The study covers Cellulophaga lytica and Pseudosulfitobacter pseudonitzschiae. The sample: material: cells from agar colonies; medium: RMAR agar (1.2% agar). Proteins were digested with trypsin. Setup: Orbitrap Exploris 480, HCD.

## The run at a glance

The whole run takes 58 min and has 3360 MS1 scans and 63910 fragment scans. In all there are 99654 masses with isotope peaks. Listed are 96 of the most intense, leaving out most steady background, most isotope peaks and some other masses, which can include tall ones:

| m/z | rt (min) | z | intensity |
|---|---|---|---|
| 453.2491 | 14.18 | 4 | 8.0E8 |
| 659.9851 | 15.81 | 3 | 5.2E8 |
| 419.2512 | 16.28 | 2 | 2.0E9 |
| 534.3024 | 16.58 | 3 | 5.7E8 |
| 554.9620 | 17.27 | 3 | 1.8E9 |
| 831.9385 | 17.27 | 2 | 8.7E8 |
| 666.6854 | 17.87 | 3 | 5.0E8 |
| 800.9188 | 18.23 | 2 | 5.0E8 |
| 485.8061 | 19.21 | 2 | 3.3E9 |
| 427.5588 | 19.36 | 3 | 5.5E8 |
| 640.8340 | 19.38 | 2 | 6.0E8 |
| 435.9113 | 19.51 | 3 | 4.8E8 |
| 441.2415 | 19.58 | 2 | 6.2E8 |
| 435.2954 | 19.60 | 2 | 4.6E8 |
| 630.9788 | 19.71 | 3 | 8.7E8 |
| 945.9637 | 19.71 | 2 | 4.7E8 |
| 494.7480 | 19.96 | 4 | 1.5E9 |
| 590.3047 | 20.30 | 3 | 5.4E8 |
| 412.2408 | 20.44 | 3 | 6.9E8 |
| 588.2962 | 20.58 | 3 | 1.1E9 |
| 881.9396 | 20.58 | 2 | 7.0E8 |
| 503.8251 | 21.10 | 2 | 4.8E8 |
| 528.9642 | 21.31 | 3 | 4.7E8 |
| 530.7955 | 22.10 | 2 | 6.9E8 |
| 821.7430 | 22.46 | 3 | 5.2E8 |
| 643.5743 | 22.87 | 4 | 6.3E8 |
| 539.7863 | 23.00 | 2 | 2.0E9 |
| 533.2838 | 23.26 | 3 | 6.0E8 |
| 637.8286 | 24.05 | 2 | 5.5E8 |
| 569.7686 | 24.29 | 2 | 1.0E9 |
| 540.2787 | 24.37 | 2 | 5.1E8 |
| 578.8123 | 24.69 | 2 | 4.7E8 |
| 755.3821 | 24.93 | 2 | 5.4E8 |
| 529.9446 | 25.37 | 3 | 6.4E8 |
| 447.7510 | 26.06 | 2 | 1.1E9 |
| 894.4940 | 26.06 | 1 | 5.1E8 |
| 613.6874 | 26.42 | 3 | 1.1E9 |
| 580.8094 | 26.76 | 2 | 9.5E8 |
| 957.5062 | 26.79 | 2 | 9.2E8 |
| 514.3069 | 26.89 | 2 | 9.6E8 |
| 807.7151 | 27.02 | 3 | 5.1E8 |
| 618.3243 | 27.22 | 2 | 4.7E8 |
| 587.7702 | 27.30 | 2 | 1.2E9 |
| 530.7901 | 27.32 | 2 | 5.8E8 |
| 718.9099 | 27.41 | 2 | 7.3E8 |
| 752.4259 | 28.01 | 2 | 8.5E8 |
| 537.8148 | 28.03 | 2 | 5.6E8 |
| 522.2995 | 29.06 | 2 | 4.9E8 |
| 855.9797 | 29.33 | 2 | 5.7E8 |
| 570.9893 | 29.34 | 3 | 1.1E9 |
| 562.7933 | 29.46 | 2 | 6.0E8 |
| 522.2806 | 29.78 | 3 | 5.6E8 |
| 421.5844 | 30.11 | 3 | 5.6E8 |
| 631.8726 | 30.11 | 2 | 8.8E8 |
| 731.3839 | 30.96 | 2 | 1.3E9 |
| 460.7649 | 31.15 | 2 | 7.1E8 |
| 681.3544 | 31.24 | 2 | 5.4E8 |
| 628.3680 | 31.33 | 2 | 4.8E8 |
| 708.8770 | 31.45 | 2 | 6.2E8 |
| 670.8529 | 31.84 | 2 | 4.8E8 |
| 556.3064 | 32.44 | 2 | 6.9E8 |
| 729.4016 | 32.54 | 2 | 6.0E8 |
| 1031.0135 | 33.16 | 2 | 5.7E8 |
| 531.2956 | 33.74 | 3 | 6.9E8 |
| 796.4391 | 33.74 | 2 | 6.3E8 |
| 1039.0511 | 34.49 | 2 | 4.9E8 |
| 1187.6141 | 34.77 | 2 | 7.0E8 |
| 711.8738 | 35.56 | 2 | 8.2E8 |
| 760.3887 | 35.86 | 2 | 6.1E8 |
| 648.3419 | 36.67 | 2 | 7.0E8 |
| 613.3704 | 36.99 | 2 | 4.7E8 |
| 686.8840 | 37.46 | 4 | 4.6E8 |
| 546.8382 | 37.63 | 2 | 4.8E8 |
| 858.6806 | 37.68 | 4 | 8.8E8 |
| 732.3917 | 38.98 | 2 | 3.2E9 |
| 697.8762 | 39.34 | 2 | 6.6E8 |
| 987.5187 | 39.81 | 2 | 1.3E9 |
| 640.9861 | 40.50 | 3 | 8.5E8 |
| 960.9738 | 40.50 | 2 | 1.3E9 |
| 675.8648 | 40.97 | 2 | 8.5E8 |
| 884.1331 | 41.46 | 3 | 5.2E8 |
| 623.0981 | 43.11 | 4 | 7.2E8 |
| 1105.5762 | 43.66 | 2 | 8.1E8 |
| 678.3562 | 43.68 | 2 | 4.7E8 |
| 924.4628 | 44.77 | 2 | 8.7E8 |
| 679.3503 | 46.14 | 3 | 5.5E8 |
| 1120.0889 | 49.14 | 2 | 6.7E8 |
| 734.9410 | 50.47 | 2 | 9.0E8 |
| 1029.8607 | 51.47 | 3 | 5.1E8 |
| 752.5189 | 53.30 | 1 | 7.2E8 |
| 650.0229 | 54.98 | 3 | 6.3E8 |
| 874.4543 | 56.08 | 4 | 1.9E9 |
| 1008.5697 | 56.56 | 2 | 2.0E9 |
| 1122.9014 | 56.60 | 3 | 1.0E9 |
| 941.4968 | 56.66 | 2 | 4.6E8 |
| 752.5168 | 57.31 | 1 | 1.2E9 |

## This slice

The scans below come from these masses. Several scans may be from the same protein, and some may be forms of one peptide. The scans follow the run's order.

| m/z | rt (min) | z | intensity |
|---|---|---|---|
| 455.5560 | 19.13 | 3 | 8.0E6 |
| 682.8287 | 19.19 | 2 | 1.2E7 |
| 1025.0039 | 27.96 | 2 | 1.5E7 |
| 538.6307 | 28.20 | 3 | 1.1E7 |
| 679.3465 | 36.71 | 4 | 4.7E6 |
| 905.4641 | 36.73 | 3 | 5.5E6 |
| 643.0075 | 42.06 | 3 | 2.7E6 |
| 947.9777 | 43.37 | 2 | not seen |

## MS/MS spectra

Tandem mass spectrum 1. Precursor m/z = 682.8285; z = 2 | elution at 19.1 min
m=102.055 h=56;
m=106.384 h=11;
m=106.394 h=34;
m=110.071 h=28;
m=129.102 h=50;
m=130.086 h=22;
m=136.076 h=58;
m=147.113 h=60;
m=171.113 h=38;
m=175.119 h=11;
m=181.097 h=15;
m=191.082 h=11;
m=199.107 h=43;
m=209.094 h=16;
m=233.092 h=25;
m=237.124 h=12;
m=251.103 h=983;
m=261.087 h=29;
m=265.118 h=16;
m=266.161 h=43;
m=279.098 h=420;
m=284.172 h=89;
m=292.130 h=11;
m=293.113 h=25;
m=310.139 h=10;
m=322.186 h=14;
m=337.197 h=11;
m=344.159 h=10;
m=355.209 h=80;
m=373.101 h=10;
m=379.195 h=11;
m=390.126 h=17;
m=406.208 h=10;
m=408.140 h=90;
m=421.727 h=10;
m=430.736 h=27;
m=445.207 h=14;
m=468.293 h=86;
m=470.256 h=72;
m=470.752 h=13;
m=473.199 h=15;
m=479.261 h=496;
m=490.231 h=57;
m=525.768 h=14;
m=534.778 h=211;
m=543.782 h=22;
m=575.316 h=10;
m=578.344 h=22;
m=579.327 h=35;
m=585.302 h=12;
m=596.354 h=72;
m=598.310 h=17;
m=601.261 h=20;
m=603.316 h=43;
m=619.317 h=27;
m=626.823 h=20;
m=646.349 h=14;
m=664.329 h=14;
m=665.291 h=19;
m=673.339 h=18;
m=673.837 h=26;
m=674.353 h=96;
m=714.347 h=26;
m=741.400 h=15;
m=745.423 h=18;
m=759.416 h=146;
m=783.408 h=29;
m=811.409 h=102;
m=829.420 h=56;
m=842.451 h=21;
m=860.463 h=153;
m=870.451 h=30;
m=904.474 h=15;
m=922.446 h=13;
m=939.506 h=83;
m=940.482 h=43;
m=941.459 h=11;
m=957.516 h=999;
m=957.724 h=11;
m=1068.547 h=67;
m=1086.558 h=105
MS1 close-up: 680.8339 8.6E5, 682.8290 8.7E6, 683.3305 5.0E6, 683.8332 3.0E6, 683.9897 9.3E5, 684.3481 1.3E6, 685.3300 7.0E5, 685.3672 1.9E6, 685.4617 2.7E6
Ions assigned:
y1	147.113
y2	284.172
y3	355.209
y4	468.293
y5	596.354
y6	759.416
y7	860.463
y7++	430.736
y8	957.516
y8++	479.261
y9	1086.558
y9++	543.782
b2	279.098
b3	408.140
y1-H2O	129.102
y1-NH3	130.086
y2-H2O	266.161
y3-H2O	337.197
y5-NH3	579.327
y7-H2O	842.451
y7-H2O++	421.727
y8-H2O	939.506
y8-NH3	940.482
y8-H2O++	470.256
y8-NH3++	470.752
y9-H2O	1068.547
y9-H2O++	534.778
b2-H2O	261.087
b3-H2O	390.126
b10-NH3++	601.261
a2	251.103
internal-PT-CO	171.113
internal-PT-H2O	181.097
internal-PT	199.107
internal-TY-CO	237.124
internal-TY	265.118
internal-YQ	292.130
internal-YE	293.113
internal-LAH	322.186
internal-PTYQ	490.231
internal-PTYQL	603.316
internal-PTYQLA	674.353
imm E	102.055
imm H	110.071
imm Y	136.076
Rank 1: DYEPTYQLAHK, probability 99%
From: Hpt domain protein (Celly_0483, F0R9J6)

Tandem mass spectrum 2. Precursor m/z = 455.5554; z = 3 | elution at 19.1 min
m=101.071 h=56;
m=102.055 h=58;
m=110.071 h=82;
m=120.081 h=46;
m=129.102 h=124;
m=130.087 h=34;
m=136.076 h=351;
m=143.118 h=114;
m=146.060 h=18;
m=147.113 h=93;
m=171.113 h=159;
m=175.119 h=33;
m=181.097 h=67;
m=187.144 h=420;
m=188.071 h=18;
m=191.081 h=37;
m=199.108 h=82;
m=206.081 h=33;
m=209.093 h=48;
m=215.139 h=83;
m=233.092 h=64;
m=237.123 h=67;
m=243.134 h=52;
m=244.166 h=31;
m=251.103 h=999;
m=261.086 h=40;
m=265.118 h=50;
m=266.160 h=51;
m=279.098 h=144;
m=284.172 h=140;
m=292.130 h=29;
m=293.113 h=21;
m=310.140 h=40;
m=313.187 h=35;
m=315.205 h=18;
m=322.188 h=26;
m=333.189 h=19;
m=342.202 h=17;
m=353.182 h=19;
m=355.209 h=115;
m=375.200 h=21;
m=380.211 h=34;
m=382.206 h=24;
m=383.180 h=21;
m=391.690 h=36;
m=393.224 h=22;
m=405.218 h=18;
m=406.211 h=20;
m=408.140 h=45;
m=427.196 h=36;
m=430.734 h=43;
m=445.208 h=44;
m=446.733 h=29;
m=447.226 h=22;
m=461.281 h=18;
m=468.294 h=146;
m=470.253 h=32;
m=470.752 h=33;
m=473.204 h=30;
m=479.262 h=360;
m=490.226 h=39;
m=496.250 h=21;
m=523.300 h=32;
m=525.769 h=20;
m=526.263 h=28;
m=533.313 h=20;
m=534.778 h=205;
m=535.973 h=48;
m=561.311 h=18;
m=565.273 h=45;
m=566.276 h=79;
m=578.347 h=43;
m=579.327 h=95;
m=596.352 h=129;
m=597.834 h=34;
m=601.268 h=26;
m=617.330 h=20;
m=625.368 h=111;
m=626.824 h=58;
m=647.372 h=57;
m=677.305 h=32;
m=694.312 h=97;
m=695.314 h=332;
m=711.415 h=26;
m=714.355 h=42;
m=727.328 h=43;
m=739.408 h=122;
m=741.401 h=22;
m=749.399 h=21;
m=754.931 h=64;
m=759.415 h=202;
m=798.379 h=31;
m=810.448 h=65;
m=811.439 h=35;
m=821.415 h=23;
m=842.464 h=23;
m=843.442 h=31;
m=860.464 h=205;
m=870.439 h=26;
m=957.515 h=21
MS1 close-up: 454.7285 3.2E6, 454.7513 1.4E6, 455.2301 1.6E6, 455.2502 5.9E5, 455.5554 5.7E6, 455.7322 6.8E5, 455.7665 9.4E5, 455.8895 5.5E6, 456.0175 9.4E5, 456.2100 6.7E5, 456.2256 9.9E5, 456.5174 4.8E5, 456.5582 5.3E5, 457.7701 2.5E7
The same neutral mass as scan 1, in a different charge state and at about the same time. The peaks in common include that scan's y3, y4, y5, y6, y7, y7++, y8 and y8++.
Ions assigned:
y1	147.113
y2	284.172
y3	355.209
y4	468.294
y5	596.352
y6	759.415
y6++	380.211
y7	860.464
y7++	430.734
y8	957.515
y8++	479.262
b2	279.098
b3	408.140
y1-H2O	129.102
y1-NH3	130.087
y2-H2O	266.160
y5-NH3	579.327
y7-NH3	843.442
y8-H2O++	470.253
y8-NH3++	470.752
y9-H2O++	534.778
b2-H2O	261.086
a2	251.103
internal-PT-CO	171.113
internal-PT-H2O	181.097
internal-PT	199.108
internal-TY-CO	237.123
internal-TY	265.118
internal-YQ	292.130
internal-YE	293.113
internal-QLA	313.187
internal-LAH	322.188
internal-PTYQ	490.226
imm Q	101.071
imm E	102.055
imm H	110.071
imm Y	136.076
Rank 1: DYEPTYQLAHK, probability 99%
From: Hpt domain protein (Celly_0483, F0R9J6)

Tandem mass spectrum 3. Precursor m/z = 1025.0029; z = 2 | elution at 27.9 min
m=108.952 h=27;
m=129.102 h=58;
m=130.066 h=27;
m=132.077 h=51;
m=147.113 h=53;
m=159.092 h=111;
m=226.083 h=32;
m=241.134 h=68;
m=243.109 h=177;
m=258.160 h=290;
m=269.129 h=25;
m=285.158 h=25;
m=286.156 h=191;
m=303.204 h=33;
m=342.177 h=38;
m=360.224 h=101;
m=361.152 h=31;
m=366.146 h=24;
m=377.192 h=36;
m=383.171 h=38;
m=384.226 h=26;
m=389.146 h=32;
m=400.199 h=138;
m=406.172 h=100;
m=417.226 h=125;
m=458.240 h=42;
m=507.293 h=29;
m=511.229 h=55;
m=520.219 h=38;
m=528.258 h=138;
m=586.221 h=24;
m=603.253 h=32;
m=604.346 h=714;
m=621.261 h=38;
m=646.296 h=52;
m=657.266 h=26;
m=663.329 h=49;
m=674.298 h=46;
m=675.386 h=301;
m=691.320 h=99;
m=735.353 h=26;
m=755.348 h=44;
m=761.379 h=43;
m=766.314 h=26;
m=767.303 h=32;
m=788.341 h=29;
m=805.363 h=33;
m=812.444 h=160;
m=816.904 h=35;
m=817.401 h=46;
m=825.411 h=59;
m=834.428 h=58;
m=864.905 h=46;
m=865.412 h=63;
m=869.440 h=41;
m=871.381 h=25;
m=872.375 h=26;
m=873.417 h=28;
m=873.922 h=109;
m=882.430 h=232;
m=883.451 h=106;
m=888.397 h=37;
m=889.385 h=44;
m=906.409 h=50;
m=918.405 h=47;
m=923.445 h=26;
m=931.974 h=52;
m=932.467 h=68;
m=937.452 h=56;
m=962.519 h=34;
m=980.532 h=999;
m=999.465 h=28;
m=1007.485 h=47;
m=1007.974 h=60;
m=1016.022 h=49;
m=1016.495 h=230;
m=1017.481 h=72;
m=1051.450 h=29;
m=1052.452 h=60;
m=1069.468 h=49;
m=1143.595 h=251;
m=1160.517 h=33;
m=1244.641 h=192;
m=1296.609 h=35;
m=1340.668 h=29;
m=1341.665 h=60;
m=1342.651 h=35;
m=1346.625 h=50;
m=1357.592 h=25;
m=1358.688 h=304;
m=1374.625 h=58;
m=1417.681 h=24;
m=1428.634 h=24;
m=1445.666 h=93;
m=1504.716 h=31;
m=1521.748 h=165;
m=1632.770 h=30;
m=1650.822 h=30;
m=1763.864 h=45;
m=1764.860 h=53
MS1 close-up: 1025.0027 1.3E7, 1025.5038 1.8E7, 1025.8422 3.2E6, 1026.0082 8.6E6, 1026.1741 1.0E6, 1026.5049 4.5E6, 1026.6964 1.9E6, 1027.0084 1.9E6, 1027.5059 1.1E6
Ions assigned: no ion series assigned
Rank 1: no peptide assigned

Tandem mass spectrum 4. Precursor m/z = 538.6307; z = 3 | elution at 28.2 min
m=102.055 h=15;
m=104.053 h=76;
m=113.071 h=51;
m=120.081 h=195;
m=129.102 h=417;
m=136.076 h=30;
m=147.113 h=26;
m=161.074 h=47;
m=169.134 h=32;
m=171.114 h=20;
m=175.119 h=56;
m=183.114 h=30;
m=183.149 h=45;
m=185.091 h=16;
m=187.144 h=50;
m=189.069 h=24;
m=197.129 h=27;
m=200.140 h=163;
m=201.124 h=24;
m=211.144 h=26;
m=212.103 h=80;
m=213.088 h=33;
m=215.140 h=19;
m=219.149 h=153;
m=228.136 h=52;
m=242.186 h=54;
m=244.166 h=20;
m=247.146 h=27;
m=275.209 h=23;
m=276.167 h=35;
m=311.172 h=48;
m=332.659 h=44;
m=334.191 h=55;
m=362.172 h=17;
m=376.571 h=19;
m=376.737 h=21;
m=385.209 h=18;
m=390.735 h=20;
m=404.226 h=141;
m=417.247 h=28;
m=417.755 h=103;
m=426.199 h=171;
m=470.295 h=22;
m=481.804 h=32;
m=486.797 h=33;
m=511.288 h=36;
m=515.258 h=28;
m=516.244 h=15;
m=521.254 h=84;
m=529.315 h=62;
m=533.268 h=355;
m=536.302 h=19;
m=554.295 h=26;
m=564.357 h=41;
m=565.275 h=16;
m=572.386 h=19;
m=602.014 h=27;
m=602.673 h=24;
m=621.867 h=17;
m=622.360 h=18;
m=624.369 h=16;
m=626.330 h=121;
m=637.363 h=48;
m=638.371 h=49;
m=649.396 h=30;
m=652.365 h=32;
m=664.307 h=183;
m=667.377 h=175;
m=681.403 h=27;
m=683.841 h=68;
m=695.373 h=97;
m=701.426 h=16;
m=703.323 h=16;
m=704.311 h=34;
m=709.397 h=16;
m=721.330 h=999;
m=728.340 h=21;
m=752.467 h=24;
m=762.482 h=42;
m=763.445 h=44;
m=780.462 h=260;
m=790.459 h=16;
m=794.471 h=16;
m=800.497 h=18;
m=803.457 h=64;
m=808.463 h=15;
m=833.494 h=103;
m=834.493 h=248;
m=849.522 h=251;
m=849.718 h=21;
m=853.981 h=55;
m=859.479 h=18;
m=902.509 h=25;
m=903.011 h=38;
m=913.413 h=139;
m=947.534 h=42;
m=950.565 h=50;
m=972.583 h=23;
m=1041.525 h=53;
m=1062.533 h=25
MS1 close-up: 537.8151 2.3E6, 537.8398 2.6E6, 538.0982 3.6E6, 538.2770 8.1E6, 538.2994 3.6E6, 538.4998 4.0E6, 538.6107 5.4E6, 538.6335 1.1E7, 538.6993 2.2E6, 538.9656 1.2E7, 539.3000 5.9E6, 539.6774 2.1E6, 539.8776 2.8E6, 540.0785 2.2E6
Ions assigned:
y1	175.119
y2	276.167
y3	404.226
y4	533.268
y5	664.307
y5++	332.659
y6	721.330
y9	1062.533
b2	242.186
b6	667.377
b6++	334.191
b7	780.462
b7++	390.735
b9	950.565
y4-H2O	515.258
y4-NH3	516.244
y6-H2O	703.323
y6-NH3	704.311
b7-NH3	763.445
a7	752.467
internal-PNV	311.172
internal-PNVD	426.199
internal-PNVDLL	652.365
imm E	102.055
imm M	104.053
Rank 1: IKPNVDLLGMEQTR, probability 99%
From: Hpt domain protein (Celly_0483, F0R9J6)
Probable second peptide in the scan: FVDPIKGQYFENR (3+), giving b2 247.146, b3 362.172, y4 565.275, y5 728.340, y7 913.413

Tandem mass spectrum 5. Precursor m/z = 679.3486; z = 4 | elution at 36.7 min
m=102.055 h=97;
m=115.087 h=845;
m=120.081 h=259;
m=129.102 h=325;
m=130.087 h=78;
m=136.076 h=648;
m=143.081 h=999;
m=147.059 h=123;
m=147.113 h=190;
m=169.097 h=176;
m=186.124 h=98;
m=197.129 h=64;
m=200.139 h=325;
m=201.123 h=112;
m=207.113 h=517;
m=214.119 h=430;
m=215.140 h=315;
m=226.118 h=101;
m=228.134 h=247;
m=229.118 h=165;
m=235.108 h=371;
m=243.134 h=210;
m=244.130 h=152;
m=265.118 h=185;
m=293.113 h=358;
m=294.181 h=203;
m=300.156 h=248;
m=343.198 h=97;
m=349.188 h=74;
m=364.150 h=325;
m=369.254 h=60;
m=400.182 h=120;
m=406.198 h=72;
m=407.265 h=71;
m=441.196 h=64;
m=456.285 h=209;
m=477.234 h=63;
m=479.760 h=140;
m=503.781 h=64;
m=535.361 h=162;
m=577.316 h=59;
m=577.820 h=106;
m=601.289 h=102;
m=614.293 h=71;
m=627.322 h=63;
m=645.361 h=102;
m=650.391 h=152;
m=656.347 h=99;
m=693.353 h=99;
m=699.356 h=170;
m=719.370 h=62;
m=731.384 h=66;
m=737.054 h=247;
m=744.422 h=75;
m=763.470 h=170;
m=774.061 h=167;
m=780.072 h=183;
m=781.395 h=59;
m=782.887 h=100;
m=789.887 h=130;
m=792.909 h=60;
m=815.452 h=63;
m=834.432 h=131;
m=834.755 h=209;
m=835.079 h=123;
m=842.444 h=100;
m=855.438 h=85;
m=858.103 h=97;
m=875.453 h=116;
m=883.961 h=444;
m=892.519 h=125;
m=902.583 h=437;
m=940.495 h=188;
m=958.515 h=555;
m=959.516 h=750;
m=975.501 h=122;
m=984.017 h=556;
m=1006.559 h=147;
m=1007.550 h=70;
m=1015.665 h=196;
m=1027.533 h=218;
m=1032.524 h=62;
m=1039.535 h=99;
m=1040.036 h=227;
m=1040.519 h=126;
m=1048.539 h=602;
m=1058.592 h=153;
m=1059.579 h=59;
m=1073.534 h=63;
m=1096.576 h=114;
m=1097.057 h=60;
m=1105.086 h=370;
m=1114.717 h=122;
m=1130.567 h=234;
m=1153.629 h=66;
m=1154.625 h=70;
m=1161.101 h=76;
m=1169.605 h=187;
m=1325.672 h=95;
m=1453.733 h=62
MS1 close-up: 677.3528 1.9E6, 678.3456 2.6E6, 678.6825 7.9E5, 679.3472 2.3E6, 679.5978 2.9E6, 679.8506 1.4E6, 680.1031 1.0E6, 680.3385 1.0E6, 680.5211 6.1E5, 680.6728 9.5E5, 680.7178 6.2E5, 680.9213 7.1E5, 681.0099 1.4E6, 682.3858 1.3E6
Ions assigned:
y1	147.113
y2	294.181
y3	407.265
y4	535.361
y5	650.391
y6	763.470
y7	892.519
y8	1006.559
y8++	503.781
y9	1153.629
y9++	577.316
y11	1325.672
y12	1453.733
y14++	855.438
y15++	883.961
y16++	940.495
y17++	984.017
y17+++	656.347
y18++	1048.539
y18+++	699.356
y19++	1105.086
y19+++	737.054
y20++	1169.605
y20+++	780.072
y21+++	834.432
y22+++	858.103
b2	143.081
b3	214.119
y1-H2O	129.102
y1-NH3	130.087
y13-NH3++	782.887
y15-NH3++	875.453
y17-NH3++	975.501
y18-H2O++	1039.535
y18-NH3++	1040.036
y19-NH3++	1096.576
y20-NH3++	1161.101
a2	115.087
a3	186.124
internal-SL	201.123
internal-AY-CO	207.113
internal-EI-CO	215.140
internal-ID	229.118
internal-AY	235.108
internal-EI	243.134
internal-DK	244.130
internal-YE-CO	265.118
internal-YE	293.113
internal-AYE	364.150
internal-YEI	406.198
internal-AYEI	477.234
imm E	102.055
imm F	120.081
imm Y	136.076
y9 isotope	1154.625
Rank 1: AAAYEIESLGKQQGDFNEIDKIFK, probability 99%
From: Hpt domain protein (Celly_0483, F0R9J6)

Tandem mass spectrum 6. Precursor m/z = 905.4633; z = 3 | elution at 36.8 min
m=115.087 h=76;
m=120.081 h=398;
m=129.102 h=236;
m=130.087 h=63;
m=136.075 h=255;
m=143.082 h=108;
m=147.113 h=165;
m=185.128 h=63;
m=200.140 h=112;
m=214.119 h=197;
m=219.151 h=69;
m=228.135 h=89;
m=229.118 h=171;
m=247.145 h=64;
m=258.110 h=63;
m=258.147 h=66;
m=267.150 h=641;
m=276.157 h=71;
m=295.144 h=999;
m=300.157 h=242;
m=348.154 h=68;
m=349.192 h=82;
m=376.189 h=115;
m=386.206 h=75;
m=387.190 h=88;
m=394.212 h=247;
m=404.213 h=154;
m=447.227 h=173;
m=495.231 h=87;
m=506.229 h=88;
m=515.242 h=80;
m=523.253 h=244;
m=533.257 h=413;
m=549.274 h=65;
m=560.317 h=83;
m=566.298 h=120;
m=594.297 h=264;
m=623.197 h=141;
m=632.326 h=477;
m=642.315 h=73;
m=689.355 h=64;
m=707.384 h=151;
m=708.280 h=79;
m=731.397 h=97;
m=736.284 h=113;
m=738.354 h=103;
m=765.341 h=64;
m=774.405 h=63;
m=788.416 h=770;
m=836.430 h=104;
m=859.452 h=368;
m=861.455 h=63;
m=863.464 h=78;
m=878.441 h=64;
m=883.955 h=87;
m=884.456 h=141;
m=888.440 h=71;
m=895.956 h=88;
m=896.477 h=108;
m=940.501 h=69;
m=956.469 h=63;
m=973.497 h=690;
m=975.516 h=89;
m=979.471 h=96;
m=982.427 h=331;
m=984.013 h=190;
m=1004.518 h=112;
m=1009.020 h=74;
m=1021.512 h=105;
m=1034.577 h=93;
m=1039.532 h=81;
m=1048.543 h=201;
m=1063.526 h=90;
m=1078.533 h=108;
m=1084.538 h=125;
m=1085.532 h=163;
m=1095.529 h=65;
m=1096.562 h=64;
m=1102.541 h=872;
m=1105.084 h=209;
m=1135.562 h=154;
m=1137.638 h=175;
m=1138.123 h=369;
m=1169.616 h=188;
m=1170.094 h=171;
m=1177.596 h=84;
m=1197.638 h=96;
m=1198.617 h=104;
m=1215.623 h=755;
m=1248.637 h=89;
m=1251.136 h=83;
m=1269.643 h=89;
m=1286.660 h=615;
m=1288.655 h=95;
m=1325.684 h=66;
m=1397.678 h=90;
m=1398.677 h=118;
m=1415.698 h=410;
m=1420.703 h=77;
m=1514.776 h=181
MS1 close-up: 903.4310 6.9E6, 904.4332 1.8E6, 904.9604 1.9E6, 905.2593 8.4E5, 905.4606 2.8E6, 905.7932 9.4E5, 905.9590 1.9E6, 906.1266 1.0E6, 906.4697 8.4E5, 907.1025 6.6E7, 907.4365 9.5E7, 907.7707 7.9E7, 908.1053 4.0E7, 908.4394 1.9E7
Same neutral mass as scan 5, at another charge and at about the same time. The peaks in common include that scan's y1, y11, y15++, y16++, y17++, y18++, y19++ and y20++.
Ions assigned:
y1	147.113
y11	1325.684
y15++	883.955
y16++	940.501
y17++	984.013
y18++	1048.543
y19++	1105.084
y20++	1169.616
y21++	1251.136
y22++	1286.660
b2	143.082
b3	214.119
b5	506.229
y1-H2O	129.102
y1-NH3	130.087
y17-NH3++	975.516
y18-H2O++	1039.532
y19-NH3++	1096.562
a2	115.087
imm F	120.081
imm Y	136.075
y15++ isotope	884.456
Rank 1: AAAYEIESLGKQQGDFNEIDKIFK, probability 90%
From: Hpt domain protein (Celly_0483, F0R9J6)

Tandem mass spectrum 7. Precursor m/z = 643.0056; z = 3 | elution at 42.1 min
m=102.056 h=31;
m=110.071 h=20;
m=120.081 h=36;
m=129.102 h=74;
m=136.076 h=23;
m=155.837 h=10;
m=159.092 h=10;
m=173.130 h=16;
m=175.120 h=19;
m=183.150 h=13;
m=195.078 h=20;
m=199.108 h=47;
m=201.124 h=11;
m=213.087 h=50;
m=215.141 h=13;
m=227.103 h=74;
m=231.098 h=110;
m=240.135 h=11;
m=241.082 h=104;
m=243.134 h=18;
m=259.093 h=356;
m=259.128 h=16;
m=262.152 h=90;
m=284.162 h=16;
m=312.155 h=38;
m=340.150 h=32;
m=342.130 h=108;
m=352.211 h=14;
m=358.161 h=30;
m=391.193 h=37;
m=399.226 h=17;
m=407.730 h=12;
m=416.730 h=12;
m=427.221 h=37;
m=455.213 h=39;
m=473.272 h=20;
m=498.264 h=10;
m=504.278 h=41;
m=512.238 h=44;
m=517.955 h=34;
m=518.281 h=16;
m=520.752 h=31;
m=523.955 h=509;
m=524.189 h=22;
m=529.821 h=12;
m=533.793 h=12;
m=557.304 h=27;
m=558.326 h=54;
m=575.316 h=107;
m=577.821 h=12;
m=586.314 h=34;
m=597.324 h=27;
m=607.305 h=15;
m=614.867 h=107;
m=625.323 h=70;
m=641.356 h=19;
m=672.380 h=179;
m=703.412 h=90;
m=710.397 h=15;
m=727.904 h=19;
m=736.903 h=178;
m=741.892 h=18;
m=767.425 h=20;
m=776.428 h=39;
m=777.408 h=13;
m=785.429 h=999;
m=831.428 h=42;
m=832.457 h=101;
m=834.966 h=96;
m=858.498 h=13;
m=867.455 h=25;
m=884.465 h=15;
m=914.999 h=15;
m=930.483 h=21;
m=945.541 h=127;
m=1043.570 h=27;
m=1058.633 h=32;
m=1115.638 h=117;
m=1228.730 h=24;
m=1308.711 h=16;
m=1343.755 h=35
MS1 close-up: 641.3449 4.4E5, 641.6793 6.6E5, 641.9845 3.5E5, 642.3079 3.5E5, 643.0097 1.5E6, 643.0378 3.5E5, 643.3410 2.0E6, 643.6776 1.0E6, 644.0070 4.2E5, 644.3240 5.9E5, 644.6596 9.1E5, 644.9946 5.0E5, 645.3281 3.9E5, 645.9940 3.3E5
Ions assigned:
y1	175.120
y2	262.152
y3	391.193
y4	504.278
y5	575.316
y6	703.412
y6++	352.211
y7	832.457
y7++	416.730
y8	945.541
y8++	473.272
y9	1058.633
y9++	529.821
y10	1115.638
y10++	558.326
y11	1228.730
y11++	614.867
y12	1343.755
y12++	672.380
y13++	736.903
y14++	785.429
y14+++	523.955
y15++	834.966
b2	259.093
b3	358.161
b4	455.213
y5-H2O	557.304
y7-H2O++	407.730
y13-H2O++	727.904
y14-H2O++	776.428
b2-H2O	241.082
b3-H2O	340.150
a1	102.056
a2	231.098
a4	427.221
internal-PE-CO	199.108
internal-LE-CO	215.141
internal-PE	227.103
internal-LE	243.134
internal-PED	342.130
internal-DLGL	399.226
internal-PEDLG	512.238
internal-PEDLGL	625.323
Rank 1: EEVPEDLGLLEKAIESR, probability 99%
From: Hpt domain protein (Celly_0483, F0R9J6)

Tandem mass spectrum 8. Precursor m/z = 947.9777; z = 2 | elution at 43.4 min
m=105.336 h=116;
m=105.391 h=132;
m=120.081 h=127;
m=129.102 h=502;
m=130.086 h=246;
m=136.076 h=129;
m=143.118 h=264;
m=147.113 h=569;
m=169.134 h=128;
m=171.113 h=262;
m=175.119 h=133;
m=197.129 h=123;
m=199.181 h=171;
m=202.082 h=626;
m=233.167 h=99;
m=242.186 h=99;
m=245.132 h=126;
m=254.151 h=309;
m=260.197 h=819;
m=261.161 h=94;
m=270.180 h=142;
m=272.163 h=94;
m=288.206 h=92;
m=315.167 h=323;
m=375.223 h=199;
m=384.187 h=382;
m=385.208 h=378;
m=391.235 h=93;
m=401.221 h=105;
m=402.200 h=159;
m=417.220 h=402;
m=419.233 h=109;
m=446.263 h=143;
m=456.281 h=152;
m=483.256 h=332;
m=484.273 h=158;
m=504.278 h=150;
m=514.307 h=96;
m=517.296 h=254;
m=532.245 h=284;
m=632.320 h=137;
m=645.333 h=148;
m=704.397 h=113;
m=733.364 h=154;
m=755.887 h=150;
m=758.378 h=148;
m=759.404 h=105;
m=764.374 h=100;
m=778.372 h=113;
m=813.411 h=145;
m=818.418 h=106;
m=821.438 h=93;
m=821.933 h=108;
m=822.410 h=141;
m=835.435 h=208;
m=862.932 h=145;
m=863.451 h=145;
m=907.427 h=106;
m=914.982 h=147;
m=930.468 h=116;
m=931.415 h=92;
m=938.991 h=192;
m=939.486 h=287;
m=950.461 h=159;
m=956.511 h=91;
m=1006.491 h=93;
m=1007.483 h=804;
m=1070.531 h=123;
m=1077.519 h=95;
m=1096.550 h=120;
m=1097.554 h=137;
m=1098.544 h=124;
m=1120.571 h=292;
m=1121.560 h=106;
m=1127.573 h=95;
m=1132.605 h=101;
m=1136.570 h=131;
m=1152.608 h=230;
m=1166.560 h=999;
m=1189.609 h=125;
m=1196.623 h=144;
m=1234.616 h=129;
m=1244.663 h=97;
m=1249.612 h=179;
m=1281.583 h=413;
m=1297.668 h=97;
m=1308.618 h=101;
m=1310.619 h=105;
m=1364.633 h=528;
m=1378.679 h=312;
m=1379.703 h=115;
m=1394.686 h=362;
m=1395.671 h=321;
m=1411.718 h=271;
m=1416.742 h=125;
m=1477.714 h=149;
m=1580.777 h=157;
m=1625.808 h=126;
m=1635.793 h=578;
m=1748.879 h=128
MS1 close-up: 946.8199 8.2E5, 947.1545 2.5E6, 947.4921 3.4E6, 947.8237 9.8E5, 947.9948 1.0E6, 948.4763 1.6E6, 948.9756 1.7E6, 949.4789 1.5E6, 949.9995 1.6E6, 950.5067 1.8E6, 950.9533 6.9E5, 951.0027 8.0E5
Ions assigned: no ion series assigned
Rank 1: no confident match
Seems to contain ions of: GTIFLDEIGDMSLSAQAK (2+), giving y1 147.113, b3 272.163, y5 504.278, y7 704.397, y8 835.435, y9 950.461, y10 1007.483, y11 1120.571, y12 1249.612, y13 1364.633, y14 1477.714

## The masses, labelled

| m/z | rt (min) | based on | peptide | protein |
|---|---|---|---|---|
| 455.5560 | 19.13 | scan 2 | DYEPTYQLAHK | Hpt domain protein (F0R9J6) |
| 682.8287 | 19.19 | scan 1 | DYEPTYQLAHK | Hpt domain protein (F0R9J6) |
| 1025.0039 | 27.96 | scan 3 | unknown | - |
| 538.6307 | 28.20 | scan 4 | IKPNVDLLGMEQTR | Hpt domain protein (F0R9J6) |
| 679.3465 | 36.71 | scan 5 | AAAYEIESLGKQQGDFNEIDKIFK | Hpt domain protein (F0R9J6) |
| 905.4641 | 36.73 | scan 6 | AAAYEIESLGKQQGDFNEIDKIFK | Hpt domain protein (F0R9J6) |
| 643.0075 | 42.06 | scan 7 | EEVPEDLGLLEKAIESR | Hpt domain protein (F0R9J6) |
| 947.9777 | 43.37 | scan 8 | unknown | - |

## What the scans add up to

- Scans 1, 2, 4, 5, 6 and 7: 4 peptides of Hpt domain protein (Celly_0483, F0R9J6). These scans cover residues 28-93 of its 112 residues.